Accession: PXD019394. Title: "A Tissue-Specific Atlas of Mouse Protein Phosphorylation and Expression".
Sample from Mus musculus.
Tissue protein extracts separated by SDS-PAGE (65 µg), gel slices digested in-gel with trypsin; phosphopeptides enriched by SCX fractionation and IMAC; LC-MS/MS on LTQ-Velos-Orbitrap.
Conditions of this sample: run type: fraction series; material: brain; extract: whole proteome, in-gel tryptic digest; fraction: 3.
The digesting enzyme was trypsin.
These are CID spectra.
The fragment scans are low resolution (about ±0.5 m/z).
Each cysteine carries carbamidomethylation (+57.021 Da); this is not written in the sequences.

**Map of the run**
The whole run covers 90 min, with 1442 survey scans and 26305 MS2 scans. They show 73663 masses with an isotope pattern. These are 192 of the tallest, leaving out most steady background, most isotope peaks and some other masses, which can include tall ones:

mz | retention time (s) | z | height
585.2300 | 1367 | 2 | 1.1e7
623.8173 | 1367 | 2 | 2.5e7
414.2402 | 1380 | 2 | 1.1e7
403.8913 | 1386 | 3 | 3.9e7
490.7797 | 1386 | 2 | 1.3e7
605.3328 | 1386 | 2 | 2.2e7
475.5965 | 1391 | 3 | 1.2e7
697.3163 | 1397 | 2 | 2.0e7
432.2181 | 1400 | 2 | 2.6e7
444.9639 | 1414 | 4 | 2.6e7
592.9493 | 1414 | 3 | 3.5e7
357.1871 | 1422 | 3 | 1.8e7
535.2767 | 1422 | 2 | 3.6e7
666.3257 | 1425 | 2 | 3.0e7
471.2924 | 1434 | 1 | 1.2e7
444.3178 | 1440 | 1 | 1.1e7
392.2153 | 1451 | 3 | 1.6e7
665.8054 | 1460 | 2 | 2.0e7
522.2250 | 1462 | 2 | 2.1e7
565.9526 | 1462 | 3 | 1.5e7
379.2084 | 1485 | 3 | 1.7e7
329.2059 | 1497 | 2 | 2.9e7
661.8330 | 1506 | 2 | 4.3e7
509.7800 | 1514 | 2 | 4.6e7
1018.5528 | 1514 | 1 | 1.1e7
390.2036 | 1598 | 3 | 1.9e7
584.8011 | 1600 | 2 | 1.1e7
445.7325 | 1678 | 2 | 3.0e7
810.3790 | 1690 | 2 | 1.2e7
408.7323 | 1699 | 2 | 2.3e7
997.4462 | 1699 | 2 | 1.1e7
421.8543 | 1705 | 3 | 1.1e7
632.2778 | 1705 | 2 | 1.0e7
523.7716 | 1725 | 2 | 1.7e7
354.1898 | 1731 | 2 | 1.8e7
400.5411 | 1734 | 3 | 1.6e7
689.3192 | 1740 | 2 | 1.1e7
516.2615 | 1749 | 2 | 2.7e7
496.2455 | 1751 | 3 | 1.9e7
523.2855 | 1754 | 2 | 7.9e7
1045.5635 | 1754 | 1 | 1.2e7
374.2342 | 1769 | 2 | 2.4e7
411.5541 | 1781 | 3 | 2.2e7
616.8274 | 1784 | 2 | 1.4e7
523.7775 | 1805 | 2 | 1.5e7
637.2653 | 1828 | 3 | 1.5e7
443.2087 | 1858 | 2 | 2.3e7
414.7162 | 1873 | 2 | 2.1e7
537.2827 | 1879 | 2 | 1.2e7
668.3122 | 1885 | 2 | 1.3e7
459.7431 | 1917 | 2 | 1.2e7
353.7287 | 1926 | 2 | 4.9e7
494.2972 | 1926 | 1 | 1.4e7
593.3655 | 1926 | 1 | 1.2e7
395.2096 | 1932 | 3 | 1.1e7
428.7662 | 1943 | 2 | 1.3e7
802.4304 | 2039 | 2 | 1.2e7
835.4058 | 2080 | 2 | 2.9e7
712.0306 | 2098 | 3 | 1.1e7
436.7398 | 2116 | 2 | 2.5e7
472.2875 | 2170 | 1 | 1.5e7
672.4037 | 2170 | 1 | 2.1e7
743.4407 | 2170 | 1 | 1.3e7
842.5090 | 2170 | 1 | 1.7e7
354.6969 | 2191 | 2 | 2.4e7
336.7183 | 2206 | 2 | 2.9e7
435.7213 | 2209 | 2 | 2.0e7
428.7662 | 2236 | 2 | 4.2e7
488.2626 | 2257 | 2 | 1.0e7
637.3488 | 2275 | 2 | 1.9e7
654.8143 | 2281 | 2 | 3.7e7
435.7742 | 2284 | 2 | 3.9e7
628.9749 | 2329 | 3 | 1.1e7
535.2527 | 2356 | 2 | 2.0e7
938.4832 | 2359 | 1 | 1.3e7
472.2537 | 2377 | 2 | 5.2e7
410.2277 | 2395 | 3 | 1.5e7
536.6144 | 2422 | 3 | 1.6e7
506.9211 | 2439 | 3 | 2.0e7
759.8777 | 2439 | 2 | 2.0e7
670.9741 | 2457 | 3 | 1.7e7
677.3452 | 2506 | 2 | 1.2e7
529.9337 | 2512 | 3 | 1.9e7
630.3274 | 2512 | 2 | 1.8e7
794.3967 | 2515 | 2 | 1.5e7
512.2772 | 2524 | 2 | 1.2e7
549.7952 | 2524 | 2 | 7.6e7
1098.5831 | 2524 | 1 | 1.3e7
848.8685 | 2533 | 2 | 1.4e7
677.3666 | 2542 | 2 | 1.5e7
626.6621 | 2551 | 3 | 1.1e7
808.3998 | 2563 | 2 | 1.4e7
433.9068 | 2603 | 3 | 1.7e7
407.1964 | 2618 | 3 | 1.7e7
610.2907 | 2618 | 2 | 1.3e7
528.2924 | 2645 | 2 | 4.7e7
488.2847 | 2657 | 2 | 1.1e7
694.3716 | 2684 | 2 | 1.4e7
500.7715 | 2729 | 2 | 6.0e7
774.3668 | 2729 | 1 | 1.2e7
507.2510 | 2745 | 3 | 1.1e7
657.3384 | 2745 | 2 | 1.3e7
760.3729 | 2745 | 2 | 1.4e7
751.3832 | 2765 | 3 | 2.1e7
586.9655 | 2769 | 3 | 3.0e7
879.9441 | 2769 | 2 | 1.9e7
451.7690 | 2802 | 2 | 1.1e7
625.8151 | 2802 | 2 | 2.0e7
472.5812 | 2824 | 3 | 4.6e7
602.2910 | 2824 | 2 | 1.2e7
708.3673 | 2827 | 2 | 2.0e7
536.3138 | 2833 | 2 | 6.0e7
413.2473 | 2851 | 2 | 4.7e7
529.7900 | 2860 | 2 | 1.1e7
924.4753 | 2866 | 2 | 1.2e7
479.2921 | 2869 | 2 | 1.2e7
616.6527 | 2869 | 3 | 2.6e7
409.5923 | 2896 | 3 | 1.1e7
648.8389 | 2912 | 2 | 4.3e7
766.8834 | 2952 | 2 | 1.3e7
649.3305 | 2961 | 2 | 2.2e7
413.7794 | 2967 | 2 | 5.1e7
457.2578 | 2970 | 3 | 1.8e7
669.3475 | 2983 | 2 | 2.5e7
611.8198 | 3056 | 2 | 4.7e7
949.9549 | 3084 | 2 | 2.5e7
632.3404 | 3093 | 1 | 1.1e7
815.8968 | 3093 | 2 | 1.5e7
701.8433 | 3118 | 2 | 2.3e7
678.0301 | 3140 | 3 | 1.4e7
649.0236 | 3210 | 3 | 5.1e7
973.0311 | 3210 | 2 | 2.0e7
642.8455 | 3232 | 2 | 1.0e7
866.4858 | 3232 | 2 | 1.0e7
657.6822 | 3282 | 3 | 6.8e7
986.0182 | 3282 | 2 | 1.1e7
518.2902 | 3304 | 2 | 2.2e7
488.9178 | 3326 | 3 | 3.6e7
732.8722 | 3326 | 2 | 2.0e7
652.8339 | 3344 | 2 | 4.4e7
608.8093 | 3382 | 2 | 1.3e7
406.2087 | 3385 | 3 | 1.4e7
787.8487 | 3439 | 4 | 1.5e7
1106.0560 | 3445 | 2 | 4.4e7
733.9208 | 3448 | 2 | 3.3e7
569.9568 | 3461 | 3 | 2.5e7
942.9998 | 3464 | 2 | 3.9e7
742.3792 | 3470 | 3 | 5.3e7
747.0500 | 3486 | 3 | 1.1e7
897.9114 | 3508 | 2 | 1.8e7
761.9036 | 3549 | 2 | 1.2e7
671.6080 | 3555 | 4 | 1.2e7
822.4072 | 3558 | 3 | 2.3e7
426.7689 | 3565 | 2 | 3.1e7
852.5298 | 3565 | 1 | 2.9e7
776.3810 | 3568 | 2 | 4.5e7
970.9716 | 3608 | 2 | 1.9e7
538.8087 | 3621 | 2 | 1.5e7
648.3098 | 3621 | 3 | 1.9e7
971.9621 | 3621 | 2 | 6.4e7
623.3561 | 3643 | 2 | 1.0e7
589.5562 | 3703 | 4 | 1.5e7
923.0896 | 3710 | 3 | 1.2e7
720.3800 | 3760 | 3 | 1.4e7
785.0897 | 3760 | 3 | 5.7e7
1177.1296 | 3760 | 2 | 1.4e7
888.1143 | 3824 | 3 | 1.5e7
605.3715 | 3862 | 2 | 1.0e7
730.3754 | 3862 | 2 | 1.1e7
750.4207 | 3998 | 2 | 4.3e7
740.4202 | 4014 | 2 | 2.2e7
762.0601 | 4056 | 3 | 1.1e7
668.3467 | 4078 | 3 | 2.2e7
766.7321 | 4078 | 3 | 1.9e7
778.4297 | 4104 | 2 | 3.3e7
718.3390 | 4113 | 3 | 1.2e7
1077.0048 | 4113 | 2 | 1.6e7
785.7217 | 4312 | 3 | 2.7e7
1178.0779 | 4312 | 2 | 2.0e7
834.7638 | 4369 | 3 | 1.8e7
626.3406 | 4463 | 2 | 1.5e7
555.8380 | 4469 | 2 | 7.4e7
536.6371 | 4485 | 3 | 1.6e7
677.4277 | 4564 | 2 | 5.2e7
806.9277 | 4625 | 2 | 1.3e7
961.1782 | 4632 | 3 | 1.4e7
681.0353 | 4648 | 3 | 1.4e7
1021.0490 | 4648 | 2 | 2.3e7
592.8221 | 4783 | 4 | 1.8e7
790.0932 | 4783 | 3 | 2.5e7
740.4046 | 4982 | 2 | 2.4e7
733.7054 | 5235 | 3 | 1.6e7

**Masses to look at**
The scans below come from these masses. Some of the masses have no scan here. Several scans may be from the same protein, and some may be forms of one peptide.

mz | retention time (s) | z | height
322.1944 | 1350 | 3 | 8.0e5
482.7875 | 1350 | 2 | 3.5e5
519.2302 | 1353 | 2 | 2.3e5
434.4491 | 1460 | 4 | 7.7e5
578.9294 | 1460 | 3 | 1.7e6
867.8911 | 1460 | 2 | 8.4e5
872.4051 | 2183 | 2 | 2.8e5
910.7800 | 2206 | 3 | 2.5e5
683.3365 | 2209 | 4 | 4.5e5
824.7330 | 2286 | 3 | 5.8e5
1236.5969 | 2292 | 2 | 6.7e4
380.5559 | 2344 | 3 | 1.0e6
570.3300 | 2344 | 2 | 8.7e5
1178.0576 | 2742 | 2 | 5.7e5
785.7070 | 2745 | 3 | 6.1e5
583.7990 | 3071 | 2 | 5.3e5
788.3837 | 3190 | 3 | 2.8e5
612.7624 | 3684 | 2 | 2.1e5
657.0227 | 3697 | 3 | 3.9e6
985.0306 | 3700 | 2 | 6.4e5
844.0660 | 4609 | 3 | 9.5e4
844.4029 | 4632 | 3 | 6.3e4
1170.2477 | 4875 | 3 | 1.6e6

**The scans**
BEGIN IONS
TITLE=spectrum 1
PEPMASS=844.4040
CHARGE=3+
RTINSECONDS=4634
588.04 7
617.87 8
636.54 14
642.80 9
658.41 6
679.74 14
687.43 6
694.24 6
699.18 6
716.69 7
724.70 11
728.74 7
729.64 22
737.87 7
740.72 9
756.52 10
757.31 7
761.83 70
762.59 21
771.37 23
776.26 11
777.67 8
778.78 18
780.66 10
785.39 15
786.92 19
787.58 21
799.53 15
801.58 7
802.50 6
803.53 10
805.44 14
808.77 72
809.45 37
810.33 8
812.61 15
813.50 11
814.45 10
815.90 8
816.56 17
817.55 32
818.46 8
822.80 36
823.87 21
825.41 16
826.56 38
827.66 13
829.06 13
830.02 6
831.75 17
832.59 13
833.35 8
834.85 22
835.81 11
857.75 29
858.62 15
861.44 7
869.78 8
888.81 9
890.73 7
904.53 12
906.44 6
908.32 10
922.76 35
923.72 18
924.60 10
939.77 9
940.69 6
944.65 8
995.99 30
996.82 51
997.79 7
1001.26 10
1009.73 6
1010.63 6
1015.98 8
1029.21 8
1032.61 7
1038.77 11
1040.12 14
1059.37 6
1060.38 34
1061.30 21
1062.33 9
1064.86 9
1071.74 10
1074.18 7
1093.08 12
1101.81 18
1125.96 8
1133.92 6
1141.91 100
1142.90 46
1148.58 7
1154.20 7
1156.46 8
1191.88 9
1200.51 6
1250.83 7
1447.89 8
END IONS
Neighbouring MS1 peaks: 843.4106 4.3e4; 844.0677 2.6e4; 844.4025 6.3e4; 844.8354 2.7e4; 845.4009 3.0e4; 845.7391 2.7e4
ID: TFYQFEAAWDSSMHNSLLLNR as its M+1 isotope
Est. probability: 50%
Other possibilities: TFYQFEAAWDSSMHNSLLLN(+0.98)R (confidence 45%)
The extra dalton could be deamidation or an isotope peak.
From: Kinesin-like protein KIF1A (Kif1a, P33173)
Ion assignments, assuming the first:
y11²⁺: 636.54
b5: 687.43
y19³⁺: 761.83
y13²⁺: 786.92
y14²⁺: 822.80
b15²⁺: 908.32
y16²⁺: 922.76
y17²⁺: 995.99
y18²⁺: 1060.38
y19²⁺: 1141.91

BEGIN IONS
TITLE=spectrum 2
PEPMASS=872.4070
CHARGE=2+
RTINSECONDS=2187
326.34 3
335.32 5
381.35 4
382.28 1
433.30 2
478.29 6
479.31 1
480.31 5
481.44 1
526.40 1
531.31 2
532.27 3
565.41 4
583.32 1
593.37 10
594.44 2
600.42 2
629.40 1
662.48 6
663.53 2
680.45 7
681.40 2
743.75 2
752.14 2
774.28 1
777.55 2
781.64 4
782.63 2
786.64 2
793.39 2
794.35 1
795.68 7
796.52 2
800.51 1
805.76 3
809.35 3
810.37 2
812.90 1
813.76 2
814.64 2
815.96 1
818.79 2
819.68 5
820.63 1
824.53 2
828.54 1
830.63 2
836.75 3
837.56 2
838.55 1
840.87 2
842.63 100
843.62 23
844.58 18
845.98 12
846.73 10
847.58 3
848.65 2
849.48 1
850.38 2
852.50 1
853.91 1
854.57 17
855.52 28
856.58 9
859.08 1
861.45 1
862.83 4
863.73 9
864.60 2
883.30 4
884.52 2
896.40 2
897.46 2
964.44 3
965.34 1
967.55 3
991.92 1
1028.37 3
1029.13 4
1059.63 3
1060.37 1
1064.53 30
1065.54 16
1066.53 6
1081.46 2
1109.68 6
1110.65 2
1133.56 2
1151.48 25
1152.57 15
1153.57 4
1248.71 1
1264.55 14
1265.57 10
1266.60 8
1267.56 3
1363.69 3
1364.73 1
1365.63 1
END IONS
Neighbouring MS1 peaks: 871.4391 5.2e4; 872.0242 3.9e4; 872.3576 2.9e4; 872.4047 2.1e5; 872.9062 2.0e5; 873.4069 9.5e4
ID: PGPEVLSPASSEDSESR
Est. probability: 99%
Other possibilities: nothing close
From: Kinesin-like protein KIF1A (Kif1a, P33173)
Ion assignments:
b4: 381.35
b4 isotope: 382.28
y4: 478.29
y4 isotope: 479.31
b5: 480.31
b5 isotope: 481.44
a6: 565.41
b6 or y5: 593.37
b7-H2O: 662.48
b7-H2O isotope: 663.53
b7: 680.45
b7 isotope: 681.40
y7: 809.35
y7 isotope: 810.37
parent-H2O²⁺: 863.73
y8: 896.40
y8 isotope: 897.46
y9: 967.55
y10: 1064.53
y10 isotope: 1065.54
y11: 1151.48
y11 isotope: 1152.57
y12: 1264.55
y12 isotope: 1265.57
y13: 1363.69
y13 isotope: 1364.73

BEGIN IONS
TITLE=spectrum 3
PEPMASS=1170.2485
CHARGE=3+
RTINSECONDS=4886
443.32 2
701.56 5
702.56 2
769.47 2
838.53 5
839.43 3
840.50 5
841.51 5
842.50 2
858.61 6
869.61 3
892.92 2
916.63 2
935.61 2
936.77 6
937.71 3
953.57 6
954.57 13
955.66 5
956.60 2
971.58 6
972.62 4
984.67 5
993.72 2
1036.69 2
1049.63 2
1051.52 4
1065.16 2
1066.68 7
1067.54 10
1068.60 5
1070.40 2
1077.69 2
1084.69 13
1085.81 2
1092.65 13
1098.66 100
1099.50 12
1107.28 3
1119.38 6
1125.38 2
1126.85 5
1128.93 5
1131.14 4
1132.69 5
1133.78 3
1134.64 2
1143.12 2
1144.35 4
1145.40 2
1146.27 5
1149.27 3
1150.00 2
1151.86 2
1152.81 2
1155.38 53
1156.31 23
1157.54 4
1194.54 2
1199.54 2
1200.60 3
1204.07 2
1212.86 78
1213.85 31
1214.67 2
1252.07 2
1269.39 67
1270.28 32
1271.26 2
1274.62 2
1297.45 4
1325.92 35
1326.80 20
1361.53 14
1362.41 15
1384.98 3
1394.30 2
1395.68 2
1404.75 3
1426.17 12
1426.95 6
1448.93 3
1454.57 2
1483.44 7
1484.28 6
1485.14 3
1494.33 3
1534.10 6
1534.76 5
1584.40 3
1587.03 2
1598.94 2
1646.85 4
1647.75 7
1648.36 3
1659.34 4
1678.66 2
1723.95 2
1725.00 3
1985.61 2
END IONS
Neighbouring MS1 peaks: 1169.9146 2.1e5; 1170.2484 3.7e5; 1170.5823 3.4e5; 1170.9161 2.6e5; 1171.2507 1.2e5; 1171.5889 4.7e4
ID: NTPETDEALIDPN(+0.98)ILSLNILSSGYVHPAQDDR
Est. probability: 45%
Other possibilities: NTPETDEALIDPNILSLNILSSGYVHPAQDDR as its M+1 isotope (confidence 35%); NTPETDEALIDPNILSLN(+0.98)ILSSGYVHPAQDDR (confidence 10%)
From: Kinesin-like protein KIF1A (Kif1a, P33173)
Ion assignments, assuming the first:
y7: 838.53
y7 isotope: 839.43
b9-NH3: 954.57
b9-NH3 isotope: 955.66
b9: 971.58
b9 isotope: 972.62
y19²⁺: 1049.63
b10-NH3: 1067.54
b10-NH3 isotope: 1068.60
b10: 1084.69
b10 isotope: 1085.81
y30-H2O³⁺: 1092.65
y30³⁺: 1098.66
y20²⁺: 1107.28
y21²⁺: 1155.38
b11: 1199.54
y22²⁺: 1212.86
y23²⁺: 1269.39
y24²⁺: 1325.92
y25²⁺: 1361.53
b26²⁺: 1404.75
y26²⁺: 1426.17
y29²⁺: 1598.94
b16: 1725.00

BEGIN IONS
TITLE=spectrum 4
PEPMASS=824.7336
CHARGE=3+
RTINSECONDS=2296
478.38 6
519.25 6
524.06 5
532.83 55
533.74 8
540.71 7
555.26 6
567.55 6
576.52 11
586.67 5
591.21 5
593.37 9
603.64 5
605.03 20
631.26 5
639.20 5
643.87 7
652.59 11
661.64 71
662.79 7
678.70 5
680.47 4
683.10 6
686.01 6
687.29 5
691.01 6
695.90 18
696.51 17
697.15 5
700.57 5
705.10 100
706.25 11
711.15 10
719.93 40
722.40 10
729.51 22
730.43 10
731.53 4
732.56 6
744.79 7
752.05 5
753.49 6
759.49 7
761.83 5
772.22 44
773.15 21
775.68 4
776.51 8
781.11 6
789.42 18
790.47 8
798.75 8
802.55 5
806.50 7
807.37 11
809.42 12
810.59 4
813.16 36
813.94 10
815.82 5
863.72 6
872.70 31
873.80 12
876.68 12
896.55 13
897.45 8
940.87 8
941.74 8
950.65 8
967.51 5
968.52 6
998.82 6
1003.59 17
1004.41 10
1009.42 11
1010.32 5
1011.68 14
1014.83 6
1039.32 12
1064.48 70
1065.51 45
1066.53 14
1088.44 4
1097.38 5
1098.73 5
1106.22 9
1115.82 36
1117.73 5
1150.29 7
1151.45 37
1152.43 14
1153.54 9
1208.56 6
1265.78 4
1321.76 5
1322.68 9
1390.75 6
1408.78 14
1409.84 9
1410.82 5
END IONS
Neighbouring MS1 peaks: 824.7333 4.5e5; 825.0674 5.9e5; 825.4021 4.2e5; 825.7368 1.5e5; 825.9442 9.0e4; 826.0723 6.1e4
Relative to scan 2, the neutral mass is about 728.38 Da heavier. The peaks in common include scan 2's y4, y7, y8, y9, y10 and y11. Shifted by that mass: scan 2's b5 to 1208.56 (b11 here), b7 to 1408.78 (b13 here).
ID: LETTQRPGPEVLSPASSEDSESR
Est. probability: 99%
Other possibilities: nothing close
From: Kinesin-like protein KIF1A (Kif1a, P33173)
Ion assignments:
y4: 478.38
y10²⁺: 532.83
y11²⁺: 576.52
y5: 593.37
b11²⁺: 605.03
b12-H2O²⁺: 652.59
b12²⁺: 661.64
b13-H2O²⁺: 695.90
b13²⁺: 705.10
y6: 722.40
b6: 729.51
b6 isotope: 730.43
b14²⁺: 753.49
y7: 809.42
y7 isotope: 810.59
y17²⁺: 872.70
y8: 896.55
y8 isotope: 897.45
y9: 967.51
y10: 1064.48
y10 isotope: 1065.51
b21²⁺: 1106.22
y21²⁺: 1115.82
y11: 1151.45
y11 isotope: 1152.43
b11: 1208.56
b12: 1321.76
b13: 1408.78
b13 isotope: 1409.84

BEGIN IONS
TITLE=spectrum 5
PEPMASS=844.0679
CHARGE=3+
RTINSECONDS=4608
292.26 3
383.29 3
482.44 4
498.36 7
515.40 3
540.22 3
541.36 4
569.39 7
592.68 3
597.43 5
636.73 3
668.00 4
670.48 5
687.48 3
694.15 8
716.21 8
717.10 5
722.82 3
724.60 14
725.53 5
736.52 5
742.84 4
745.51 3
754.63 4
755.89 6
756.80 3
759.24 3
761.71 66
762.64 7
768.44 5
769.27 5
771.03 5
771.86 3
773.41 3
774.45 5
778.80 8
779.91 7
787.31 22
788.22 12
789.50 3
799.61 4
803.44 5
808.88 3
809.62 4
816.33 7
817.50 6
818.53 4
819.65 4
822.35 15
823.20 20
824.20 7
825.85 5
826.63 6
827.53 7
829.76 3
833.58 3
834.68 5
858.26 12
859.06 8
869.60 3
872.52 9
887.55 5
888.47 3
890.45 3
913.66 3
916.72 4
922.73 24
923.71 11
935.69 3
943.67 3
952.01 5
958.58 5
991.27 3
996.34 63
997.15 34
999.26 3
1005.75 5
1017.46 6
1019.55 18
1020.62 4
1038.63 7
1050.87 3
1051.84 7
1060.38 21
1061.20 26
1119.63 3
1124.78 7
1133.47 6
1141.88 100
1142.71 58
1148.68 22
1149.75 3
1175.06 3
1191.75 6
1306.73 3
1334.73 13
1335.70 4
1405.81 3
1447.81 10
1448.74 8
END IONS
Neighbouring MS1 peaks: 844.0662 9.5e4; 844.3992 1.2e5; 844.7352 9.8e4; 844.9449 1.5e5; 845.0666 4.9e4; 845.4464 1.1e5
ID: TFYQFEAAWDSSMHNSLLLNR
Est. probability: 99%
Other possibilities: nothing close
From: Kinesin-like protein KIF1A (Kif1a, P33173)
Ion assignments:
y4: 515.40
b4: 540.22
y19³⁺: 761.71
y13²⁺: 787.31
b6: 816.33
y14²⁺: 822.35
y15²⁺: 858.26
y16²⁺: 922.73
y17²⁺: 996.34
y18²⁺: 1060.38
y19²⁺: 1141.88

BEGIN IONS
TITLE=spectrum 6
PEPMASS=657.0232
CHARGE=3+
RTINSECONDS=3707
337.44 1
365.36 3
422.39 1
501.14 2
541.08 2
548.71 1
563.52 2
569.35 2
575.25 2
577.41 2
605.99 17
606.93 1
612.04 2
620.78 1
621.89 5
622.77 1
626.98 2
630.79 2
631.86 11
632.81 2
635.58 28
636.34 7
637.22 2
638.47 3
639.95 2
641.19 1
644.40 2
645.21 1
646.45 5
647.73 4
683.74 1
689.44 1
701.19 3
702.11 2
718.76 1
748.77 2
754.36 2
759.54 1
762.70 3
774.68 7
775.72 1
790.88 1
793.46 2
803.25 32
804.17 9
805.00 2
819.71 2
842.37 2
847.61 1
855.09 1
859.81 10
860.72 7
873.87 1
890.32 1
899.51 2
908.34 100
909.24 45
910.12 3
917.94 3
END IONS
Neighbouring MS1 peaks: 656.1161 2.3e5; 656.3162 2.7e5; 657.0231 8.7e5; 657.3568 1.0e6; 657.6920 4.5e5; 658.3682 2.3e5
ID: GPPLGFYHVQNIAVEVTK
Est. probability: 99%
Other possibilities: nothing close
From: Kinesin-like protein KIF1A (Kif1a, P33173)
Ion assignments:
b4: 365.36
b11²⁺ or y16³⁺: 605.99
y6: 646.45
y12²⁺: 701.19
y13²⁺: 774.68
y14²⁺: 803.25
y15²⁺: 859.81
y16²⁺: 908.34

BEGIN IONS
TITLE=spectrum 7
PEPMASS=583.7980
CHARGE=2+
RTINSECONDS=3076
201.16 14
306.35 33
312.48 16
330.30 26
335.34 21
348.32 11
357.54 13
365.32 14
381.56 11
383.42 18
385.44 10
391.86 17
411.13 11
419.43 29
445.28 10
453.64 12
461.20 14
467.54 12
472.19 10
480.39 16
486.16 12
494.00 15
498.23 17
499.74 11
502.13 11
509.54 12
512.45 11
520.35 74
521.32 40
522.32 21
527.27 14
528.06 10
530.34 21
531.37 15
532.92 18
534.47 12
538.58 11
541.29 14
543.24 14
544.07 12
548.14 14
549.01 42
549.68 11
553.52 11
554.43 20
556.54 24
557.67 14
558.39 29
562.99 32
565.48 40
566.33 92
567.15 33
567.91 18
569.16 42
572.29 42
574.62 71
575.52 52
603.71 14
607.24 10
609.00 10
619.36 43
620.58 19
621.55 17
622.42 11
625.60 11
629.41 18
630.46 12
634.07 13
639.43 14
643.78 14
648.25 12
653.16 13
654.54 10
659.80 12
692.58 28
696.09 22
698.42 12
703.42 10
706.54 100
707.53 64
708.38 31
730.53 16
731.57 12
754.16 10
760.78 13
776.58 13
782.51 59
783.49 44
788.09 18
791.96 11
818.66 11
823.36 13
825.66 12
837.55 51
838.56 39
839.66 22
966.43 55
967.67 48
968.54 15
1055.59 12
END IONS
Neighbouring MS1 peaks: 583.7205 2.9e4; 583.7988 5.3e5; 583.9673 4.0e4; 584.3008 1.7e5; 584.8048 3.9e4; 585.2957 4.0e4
ID: LSEMSVTLMR
Est. probability: 99%
Other possibilities: nothing close
From: Kinesin-like protein KIF1A (Kif1a, P33173)
Ion assignments:
b2: 201.16
y2: 306.35
b3: 330.30
y3: 419.43
b4: 461.20
y4: 520.35
b5-H2O: 530.34
parent-H2O²⁺: 574.62
y5: 619.36
b6-H2O: 629.41
y6: 706.54
b7-H2O: 730.53
y7: 837.55
y8: 966.43

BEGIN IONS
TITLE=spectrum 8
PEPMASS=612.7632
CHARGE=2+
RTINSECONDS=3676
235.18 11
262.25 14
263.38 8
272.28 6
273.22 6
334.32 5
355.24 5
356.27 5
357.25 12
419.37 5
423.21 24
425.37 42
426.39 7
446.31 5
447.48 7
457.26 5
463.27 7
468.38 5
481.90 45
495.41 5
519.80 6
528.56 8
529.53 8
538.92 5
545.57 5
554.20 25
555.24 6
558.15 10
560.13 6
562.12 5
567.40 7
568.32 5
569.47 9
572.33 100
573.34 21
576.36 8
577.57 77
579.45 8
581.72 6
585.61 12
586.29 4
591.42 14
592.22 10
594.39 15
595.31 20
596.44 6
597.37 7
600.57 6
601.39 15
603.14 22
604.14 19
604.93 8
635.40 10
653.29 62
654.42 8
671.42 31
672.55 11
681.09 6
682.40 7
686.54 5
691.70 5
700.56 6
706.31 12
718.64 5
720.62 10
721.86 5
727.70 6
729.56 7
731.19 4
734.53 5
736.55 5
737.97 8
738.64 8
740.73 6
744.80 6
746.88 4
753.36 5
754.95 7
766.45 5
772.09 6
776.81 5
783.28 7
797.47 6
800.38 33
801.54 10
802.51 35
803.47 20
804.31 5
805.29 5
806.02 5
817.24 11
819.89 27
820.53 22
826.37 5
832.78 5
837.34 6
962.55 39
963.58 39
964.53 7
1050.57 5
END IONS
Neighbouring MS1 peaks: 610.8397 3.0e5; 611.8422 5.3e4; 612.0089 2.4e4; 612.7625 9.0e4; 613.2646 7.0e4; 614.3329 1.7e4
ID: DFCMVFYSR
Est. probability: 99%
Other possibilities: nothing close
From: Kinesin-like protein KIF1A (Kif1a, P33173)
Ion assignments:
a2: 235.18
y2: 262.25
b3: 423.21
y3: 425.37
y3 isotope: 426.39
y7²⁺: 481.90
b4: 554.20
b4 isotope: 555.24
y4: 572.33
y4 isotope: 573.34
b5-H2O: 635.40
b5: 653.29
y5: 671.42
y5 isotope: 672.55
b6: 800.38
b6 isotope: 801.54
y6: 802.51
y6 isotope: 803.47
y7: 962.55
b8: 1050.57

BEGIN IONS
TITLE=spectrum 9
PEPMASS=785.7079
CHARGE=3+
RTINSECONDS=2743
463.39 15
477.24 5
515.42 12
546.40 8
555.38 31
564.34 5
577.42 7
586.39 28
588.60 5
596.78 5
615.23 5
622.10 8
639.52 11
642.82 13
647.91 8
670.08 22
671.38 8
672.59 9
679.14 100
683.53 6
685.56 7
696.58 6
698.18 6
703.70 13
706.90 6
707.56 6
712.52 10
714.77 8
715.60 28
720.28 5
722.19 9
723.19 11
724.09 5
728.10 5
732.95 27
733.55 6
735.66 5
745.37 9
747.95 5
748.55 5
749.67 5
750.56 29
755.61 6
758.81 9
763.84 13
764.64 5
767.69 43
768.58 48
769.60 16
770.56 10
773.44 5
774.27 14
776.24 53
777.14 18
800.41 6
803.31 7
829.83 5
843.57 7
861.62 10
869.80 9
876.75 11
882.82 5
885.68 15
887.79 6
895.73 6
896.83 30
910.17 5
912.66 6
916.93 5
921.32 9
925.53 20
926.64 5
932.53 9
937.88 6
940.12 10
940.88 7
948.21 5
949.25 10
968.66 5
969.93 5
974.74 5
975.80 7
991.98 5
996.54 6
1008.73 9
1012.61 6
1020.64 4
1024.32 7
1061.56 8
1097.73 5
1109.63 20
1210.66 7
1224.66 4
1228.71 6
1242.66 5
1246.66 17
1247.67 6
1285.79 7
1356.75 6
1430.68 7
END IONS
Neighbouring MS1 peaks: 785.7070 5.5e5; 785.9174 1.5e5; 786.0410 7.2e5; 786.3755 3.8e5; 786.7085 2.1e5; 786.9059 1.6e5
ID: SSSGASSPLSAEGQPSPLEAPNER
Est. probability: 99%
Other possibilities: nothing close
From: Kinesin-like protein KIF1A (Kif1a, P33173)
Ion assignments:
y8²⁺: 463.39
b6: 477.24
y4: 515.42
y10²⁺: 555.38
b7: 564.34
y5: 586.39
y12²⁺: 647.91
b15²⁺: 672.59
y13²⁺: 712.52
y14²⁺: 747.95
b10: 861.62
b19²⁺: 885.68
y17²⁺: 896.83
b20²⁺: 921.32
y8: 925.53
y8 isotope: 926.64
b11: 932.53
y18²⁺: 940.12
y9: 1012.61
b12: 1061.56
y10: 1109.63
b14: 1246.66
b14 isotope: 1247.67
b16: 1430.68

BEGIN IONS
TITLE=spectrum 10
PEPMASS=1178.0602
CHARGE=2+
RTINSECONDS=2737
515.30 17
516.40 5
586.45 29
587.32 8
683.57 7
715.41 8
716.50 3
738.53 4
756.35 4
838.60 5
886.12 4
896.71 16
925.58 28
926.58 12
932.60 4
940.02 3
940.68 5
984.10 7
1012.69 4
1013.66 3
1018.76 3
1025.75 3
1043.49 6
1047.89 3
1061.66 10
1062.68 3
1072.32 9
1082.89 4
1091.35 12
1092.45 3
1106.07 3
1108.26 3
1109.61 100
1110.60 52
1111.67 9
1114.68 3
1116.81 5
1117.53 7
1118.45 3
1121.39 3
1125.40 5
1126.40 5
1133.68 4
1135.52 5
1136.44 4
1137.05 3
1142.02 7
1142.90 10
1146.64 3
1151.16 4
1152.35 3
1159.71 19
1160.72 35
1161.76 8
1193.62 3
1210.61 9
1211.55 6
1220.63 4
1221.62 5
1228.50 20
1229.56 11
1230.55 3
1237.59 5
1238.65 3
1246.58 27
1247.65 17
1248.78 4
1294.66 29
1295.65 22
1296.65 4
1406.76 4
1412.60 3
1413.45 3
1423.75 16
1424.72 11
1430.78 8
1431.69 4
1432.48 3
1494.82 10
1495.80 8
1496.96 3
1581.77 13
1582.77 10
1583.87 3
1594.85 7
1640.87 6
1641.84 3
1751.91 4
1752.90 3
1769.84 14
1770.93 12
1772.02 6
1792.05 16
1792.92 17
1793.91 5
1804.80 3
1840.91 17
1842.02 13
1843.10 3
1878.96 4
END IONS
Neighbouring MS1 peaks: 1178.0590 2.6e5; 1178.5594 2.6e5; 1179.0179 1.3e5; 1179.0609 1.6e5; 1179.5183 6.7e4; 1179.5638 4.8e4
The same neutral mass as scan 9, in a different charge state and at about the same time. Recurring here: scan 9's b16, y4, y5, y8, y9, y10, y17²⁺ and y18²⁺.
ID: SSSGASSPLSAEGQPSPLEAPNER
Est. probability: 99%
Other possibilities: nothing close
From: Kinesin-like protein KIF1A (Kif1a, P33173)
Ion assignments:
y4: 515.30
y4 isotope: 516.40
y5: 586.45
y5 isotope: 587.32
y6: 715.41
y6 isotope: 716.50
b9-H2O: 756.35
y17²⁺: 896.71
y8: 925.58
y8 isotope: 926.58
b11: 932.60
y18²⁺: 940.02
y9: 1012.69
y9 isotope: 1013.66
b12-H2O: 1043.49
b12: 1061.66
b12 isotope: 1062.68
y22²⁺: 1091.35
y10: 1109.61
y10 isotope: 1110.60
y11-NH3: 1220.63
b14-H2O: 1228.50
y11: 1237.59
y11 isotope: 1238.65
b14: 1246.58
b14 isotope: 1247.65
y12: 1294.66
y12 isotope: 1295.65
y13-NH3: 1406.76
b16-H2O: 1412.60
b16-H2O isotope: 1413.45
y13: 1423.75
y13 isotope: 1424.72
b16: 1430.78
b16 isotope: 1431.69
y14: 1494.82
y14 isotope: 1495.80
y15: 1581.77
y15 isotope: 1582.77
b18: 1640.87
b18 isotope: 1641.84
b19-H2O: 1751.91
b19: 1769.84
b19 isotope: 1770.93
y17: 1792.05
y17 isotope: 1792.92
b20: 1840.91
b20 isotope: 1842.02
y18: 1878.96

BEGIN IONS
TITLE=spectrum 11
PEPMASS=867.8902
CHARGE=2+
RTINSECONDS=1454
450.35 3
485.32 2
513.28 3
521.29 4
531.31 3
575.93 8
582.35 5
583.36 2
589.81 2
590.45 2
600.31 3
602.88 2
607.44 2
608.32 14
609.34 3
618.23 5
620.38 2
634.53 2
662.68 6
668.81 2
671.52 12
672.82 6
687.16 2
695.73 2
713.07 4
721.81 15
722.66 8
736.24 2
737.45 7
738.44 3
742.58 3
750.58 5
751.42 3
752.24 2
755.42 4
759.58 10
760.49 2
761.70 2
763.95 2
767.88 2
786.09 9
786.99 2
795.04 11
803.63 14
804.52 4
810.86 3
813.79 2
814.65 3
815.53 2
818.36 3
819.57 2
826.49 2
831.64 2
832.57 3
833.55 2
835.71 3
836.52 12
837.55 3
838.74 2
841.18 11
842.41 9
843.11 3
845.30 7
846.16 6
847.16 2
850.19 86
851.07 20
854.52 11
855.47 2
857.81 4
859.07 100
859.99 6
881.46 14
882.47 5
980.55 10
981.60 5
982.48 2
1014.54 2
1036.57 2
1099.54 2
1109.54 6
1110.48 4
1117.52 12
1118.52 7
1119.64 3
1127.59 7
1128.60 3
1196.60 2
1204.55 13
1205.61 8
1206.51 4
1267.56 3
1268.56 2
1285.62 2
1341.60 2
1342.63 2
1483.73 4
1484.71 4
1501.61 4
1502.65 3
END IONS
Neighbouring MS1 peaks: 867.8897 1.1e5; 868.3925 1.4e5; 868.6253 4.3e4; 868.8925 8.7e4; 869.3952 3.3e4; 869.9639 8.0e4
ID: EYTHSHVCISASESK
Est. probability: 99%
Other possibilities: nothing close
From: Kinesin-like protein KIF1A (Kif1a, P33173)
Ion assignments:
y4: 450.35
b4-H2O: 513.28
y5: 521.29
b4: 531.31
b5-H2O: 600.31
y6: 608.32
y6 isotope: 609.34
b5: 618.23
y12²⁺: 671.52
y13²⁺: 721.81
b6-H2O: 737.45
b6-H2O isotope: 738.44
b6: 755.42
b14-H2O²⁺: 786.09
y14²⁺: 803.63
b7-H2O: 836.52
b7-H2O isotope: 837.55
b7: 854.52
b7 isotope: 855.47
parent-H2O²⁺: 859.07
y8: 881.46
y8 isotope: 882.47
y9: 980.55
y9 isotope: 981.60
b8: 1014.54
b9-H2O: 1109.54
b9-H2O isotope: 1110.48
y10: 1117.52
y10 isotope: 1118.52
b9: 1127.59
b9 isotope: 1128.60
b10-H2O: 1196.60
y11: 1204.55
y11 isotope: 1205.61
b11-H2O: 1267.56
b11-H2O isotope: 1268.56
b11: 1285.62
b13-H2O: 1483.73
b13-H2O isotope: 1484.71
b13: 1501.61
b13 isotope: 1502.65

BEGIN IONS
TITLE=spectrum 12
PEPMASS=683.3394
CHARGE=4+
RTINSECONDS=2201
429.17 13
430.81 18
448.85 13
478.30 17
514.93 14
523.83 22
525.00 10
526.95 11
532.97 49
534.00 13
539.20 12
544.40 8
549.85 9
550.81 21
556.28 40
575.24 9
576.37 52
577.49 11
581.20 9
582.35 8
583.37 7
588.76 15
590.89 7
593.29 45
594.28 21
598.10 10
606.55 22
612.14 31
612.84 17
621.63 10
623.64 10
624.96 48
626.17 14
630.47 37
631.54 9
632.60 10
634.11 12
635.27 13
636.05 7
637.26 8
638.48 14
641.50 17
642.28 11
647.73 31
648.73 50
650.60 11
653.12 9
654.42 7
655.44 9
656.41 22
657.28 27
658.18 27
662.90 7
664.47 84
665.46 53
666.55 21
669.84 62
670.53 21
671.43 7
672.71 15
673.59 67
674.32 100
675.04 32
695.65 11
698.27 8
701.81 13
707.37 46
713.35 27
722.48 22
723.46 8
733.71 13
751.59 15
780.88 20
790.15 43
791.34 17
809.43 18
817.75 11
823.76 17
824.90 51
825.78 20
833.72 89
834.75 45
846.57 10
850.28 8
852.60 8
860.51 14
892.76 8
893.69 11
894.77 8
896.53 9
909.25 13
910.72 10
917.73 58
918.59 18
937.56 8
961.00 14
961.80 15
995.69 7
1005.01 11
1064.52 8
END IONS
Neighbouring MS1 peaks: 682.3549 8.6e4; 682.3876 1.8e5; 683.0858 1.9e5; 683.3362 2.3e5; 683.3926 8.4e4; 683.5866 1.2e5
ID: EKLETTQRPGPEVLSPASSEDSESR as its M+1 isotope
Est. probability: 98%
Other possibilities: nothing close
From: Kinesin-like protein KIF1A (Kif1a, P33173)
Ion assignments:
y4: 478.30
y10²⁺: 532.97
b15³⁺: 556.28
y5: 593.29
y5 isotope: 594.28
b17³⁺: 612.14
y6: 722.48
y6 isotope: 723.46
b14²⁺: 790.15
y7: 809.43
b15²⁺: 833.72
b24³⁺: 852.60
y8: 896.53
b17²⁺: 917.73
b18²⁺: 961.00
b19-H2O²⁺: 995.69
y10: 1064.52

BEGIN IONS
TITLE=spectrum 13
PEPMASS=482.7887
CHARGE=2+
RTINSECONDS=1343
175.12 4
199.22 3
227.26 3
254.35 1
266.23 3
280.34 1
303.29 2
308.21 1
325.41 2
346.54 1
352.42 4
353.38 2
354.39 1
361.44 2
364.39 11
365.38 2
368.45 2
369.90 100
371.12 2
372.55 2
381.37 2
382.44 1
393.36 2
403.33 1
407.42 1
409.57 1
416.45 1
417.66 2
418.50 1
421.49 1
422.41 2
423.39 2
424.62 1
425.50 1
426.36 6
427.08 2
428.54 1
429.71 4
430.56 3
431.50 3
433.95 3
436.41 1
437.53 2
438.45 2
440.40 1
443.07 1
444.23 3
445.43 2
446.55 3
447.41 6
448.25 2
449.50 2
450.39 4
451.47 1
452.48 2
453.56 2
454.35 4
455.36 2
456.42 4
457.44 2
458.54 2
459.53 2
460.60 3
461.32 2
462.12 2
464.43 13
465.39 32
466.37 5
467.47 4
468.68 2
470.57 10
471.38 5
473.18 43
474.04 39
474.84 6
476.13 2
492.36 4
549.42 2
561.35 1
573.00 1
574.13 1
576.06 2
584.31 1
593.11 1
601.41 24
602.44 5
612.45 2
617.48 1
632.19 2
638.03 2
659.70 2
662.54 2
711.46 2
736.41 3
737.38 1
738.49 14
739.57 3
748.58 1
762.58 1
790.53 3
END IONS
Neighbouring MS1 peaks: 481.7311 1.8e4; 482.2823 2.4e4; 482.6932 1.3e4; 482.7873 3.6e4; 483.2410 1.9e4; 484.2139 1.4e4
ID: LLHQGIQR
Est. probability: 99%
Other possibilities: nothing close
From: Kinesin-like protein KIF1A (Kif1a, P33173) (or a close relative)
Ion assignments:
y1: 175.12
a2: 199.22
b2: 227.26
y2: 303.29
b3: 364.39
b3 isotope: 365.38
y6²⁺: 369.90
a4: 464.43
b4: 492.36
y5: 601.41
y5 isotope: 602.44
b6: 662.54
y6: 738.49
y6 isotope: 739.57
b7: 790.53

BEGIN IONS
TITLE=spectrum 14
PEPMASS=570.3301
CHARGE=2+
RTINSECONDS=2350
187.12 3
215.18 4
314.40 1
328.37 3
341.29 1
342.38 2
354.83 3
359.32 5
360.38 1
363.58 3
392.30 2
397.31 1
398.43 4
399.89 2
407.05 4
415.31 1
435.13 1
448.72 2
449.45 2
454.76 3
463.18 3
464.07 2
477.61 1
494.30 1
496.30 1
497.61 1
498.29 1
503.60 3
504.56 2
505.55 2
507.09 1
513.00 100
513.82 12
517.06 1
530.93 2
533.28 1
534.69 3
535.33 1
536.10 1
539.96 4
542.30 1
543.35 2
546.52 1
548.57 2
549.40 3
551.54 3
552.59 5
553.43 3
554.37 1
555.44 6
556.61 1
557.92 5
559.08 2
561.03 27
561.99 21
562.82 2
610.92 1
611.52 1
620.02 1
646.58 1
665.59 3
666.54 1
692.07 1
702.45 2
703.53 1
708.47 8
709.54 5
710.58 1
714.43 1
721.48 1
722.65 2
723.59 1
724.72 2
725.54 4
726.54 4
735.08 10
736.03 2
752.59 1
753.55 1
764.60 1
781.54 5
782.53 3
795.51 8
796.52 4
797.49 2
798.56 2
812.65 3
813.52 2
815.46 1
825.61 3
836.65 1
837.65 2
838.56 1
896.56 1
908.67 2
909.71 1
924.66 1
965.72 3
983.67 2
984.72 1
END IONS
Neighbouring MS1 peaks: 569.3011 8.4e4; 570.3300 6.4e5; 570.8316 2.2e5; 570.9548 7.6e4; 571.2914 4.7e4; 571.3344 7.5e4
ID: DVLSPLRPSR
Est. probability: 90%
Other possibilities: nothing close
From: Kinesin-like protein KIF1A (Kif1a, P33173)
Ion assignments:
a2: 187.12
b2: 215.18
b3: 328.37
y3: 359.32
y3 isotope: 360.38
y9²⁺: 513.00
parent-H2O²⁺: 561.03
y6-NH3: 708.47
y6-NH3 isotope: 709.54
y6: 725.54
b7: 781.54
b7 isotope: 782.53
y7-NH3: 795.51
y7-NH3 isotope: 796.52
y7: 812.65
y7 isotope: 813.52
b9: 965.72

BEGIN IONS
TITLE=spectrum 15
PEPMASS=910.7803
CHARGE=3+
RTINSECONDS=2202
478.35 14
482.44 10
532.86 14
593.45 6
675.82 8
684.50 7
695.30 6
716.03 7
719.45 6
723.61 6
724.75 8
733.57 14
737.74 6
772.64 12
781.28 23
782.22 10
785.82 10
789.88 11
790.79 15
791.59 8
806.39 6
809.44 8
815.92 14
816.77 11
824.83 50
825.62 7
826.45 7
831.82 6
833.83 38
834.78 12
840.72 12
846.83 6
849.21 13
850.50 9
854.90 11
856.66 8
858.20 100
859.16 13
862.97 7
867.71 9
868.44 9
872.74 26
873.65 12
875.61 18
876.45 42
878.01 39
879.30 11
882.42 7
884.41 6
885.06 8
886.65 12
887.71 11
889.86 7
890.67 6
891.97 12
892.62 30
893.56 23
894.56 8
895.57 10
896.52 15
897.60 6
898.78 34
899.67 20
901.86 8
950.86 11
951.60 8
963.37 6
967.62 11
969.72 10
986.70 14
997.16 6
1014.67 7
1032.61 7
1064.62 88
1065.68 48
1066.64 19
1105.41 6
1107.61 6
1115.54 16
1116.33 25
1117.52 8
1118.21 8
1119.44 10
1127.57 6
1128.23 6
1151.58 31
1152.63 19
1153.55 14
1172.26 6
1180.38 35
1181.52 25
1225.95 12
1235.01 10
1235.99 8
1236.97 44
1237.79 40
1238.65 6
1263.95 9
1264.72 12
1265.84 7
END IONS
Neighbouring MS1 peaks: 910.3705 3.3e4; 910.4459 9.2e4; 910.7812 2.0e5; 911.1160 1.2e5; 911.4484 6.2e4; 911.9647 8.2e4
Compared with scan 4, this peptide measures about 258.14 Da heavier. Recurring here: scan 4's y4, y5, y7, y8, y9, y10, y11 and y17²⁺. Shifted by that mass, divided by the ion's charge: that scan's b12²⁺ to 790.79 (b14²⁺ here), b13²⁺ to 833.83 (b15²⁺ here).
ID: EKLETTQ(+0.98)RPGPEVLSPASSEDSESR
Est. probability: 80%
Other possibilities: something unlisted (confidence 20%)
From: Kinesin-like protein KIF1A (Kif1a, P33173), if the peptide is right
Ion assignments:
y4: 478.35
b4-H2O: 482.44
y5: 593.45
b14²⁺: 790.79
y7: 809.44
b15²⁺: 833.83
y17²⁺: 872.74
y8: 896.52
y8 isotope: 897.60
y18²⁺: 950.86
y9: 967.62
b8-H2O: 969.72
y10: 1064.62
y21²⁺: 1116.33
y11: 1151.58
y11 isotope: 1152.63
y22²⁺: 1180.38
y23²⁺: 1236.97
y12: 1264.72
y12 isotope: 1265.84

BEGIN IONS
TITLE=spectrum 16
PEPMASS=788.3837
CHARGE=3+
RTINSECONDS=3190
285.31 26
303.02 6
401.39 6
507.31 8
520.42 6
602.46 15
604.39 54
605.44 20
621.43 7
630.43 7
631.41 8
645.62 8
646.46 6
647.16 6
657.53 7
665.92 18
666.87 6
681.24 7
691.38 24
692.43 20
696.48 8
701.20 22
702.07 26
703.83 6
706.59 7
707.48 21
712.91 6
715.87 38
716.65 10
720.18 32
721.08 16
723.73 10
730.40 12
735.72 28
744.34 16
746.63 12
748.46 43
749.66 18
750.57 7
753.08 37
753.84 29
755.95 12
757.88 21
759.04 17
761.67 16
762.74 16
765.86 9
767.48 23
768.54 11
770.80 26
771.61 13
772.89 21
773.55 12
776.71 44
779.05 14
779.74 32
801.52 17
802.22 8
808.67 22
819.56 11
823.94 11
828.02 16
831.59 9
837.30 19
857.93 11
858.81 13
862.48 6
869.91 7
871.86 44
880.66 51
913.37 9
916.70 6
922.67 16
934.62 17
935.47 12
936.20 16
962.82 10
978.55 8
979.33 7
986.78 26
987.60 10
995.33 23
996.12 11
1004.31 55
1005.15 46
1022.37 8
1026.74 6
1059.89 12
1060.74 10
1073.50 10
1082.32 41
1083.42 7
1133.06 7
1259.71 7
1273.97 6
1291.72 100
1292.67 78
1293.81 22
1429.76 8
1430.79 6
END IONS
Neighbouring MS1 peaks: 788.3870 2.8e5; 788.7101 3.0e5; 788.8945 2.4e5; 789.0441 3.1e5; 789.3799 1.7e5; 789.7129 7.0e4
ID: VTGVYELSLCHVADAGSPGM(+15.99)QR
Est. probability: 90%
Other possibilities: nothing close
From: Kinesin-like protein KIF1A (Kif1a, P33173)
Ion assignments:
y2-H2O: 285.31
y4: 507.31
b5: 520.42
y5: 604.39
y5 isotope: 605.44
b11²⁺: 630.43
b6-H2O: 631.41
y6: 691.38
b13-H2O²⁺: 706.59
y7-H2O: 730.40
y7: 748.46
y7 isotope: 749.66
y14²⁺: 757.88
b14²⁺: 772.89
y15²⁺ or y8-H2O: 801.52
b15²⁺: 808.67
y8: 819.56
b16-H2O²⁺: 828.02
b8-H2O: 831.59
b16²⁺: 837.30
y16²⁺: 857.93
b17²⁺: 880.66
y17²⁺: 922.67
y9 or a9: 934.62
y18²⁺: 1004.31
y20²⁺: 1082.32
b11: 1259.71
b13: 1429.76
b13 isotope: 1430.79

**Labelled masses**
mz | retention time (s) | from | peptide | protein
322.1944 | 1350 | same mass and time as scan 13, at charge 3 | LLHQGIQR | Kif1a (or a close relative)
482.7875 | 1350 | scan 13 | LLHQGIQR | Kif1a (or a close relative)
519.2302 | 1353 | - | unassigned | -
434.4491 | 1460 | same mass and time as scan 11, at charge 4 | EYTHSHVCISASESK | Kif1a
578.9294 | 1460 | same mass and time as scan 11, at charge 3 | EYTHSHVCISASESK | Kif1a
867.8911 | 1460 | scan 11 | EYTHSHVCISASESK | Kif1a
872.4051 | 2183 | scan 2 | PGPEVLSPASSEDSESR | Kif1a
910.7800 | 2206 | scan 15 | EKLETTQ(+0.98)RPGPEVLSPASSEDSESR (uncertain) | Kif1a, if the peptide is right
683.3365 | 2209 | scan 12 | EKLETTQRPGPEVLSPASSEDSESR as its M+1 isotope | Kif1a
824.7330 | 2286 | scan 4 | LETTQRPGPEVLSPASSEDSESR | Kif1a
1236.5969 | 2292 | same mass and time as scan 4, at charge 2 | LETTQRPGPEVLSPASSEDSESR | Kif1a
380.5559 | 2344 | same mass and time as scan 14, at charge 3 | DVLSPLRPSR | Kif1a
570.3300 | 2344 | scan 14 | DVLSPLRPSR | Kif1a
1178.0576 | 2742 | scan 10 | SSSGASSPLSAEGQPSPLEAPNER | Kif1a
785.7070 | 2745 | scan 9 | SSSGASSPLSAEGQPSPLEAPNER | Kif1a
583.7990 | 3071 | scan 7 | LSEMSVTLMR | Kif1a
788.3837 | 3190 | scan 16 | VTGVYELSLCHVADAGSPGM(+15.99)QR | Kif1a
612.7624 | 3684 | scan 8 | DFCMVFYSR | Kif1a
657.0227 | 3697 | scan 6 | GPPLGFYHVQNIAVEVTK | Kif1a
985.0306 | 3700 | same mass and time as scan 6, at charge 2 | GPPLGFYHVQNIAVEVTK | Kif1a
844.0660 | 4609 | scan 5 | TFYQFEAAWDSSMHNSLLLNR | Kif1a
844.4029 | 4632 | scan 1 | TFYQFEAAWDSSMHNSLLLNR as its M+1 isotope (uncertain) | Kif1a
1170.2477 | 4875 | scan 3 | NTPETDEALIDPN(+0.98)ILSLNILSSGYVHPAQDDR (modification uncertain) | Kif1a

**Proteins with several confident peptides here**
- Scans 1, 2, 3, 4, 5, 6, 7, 8, 9, 10, 11, 12, 13, 14 and 16: 13 peptides of Kinesin-like protein KIF1A (Kif1a, P33173). These scans cover residues 1043-1060, 1090-1099, 1165-1172, 1201-1232, 1241-1261, 1291-1299, 1326-1347, 1404-1452 and 1471-1495 of its 1695 residues. 1 of the peptides could also come from a close relative. Scan 15 may belong here too.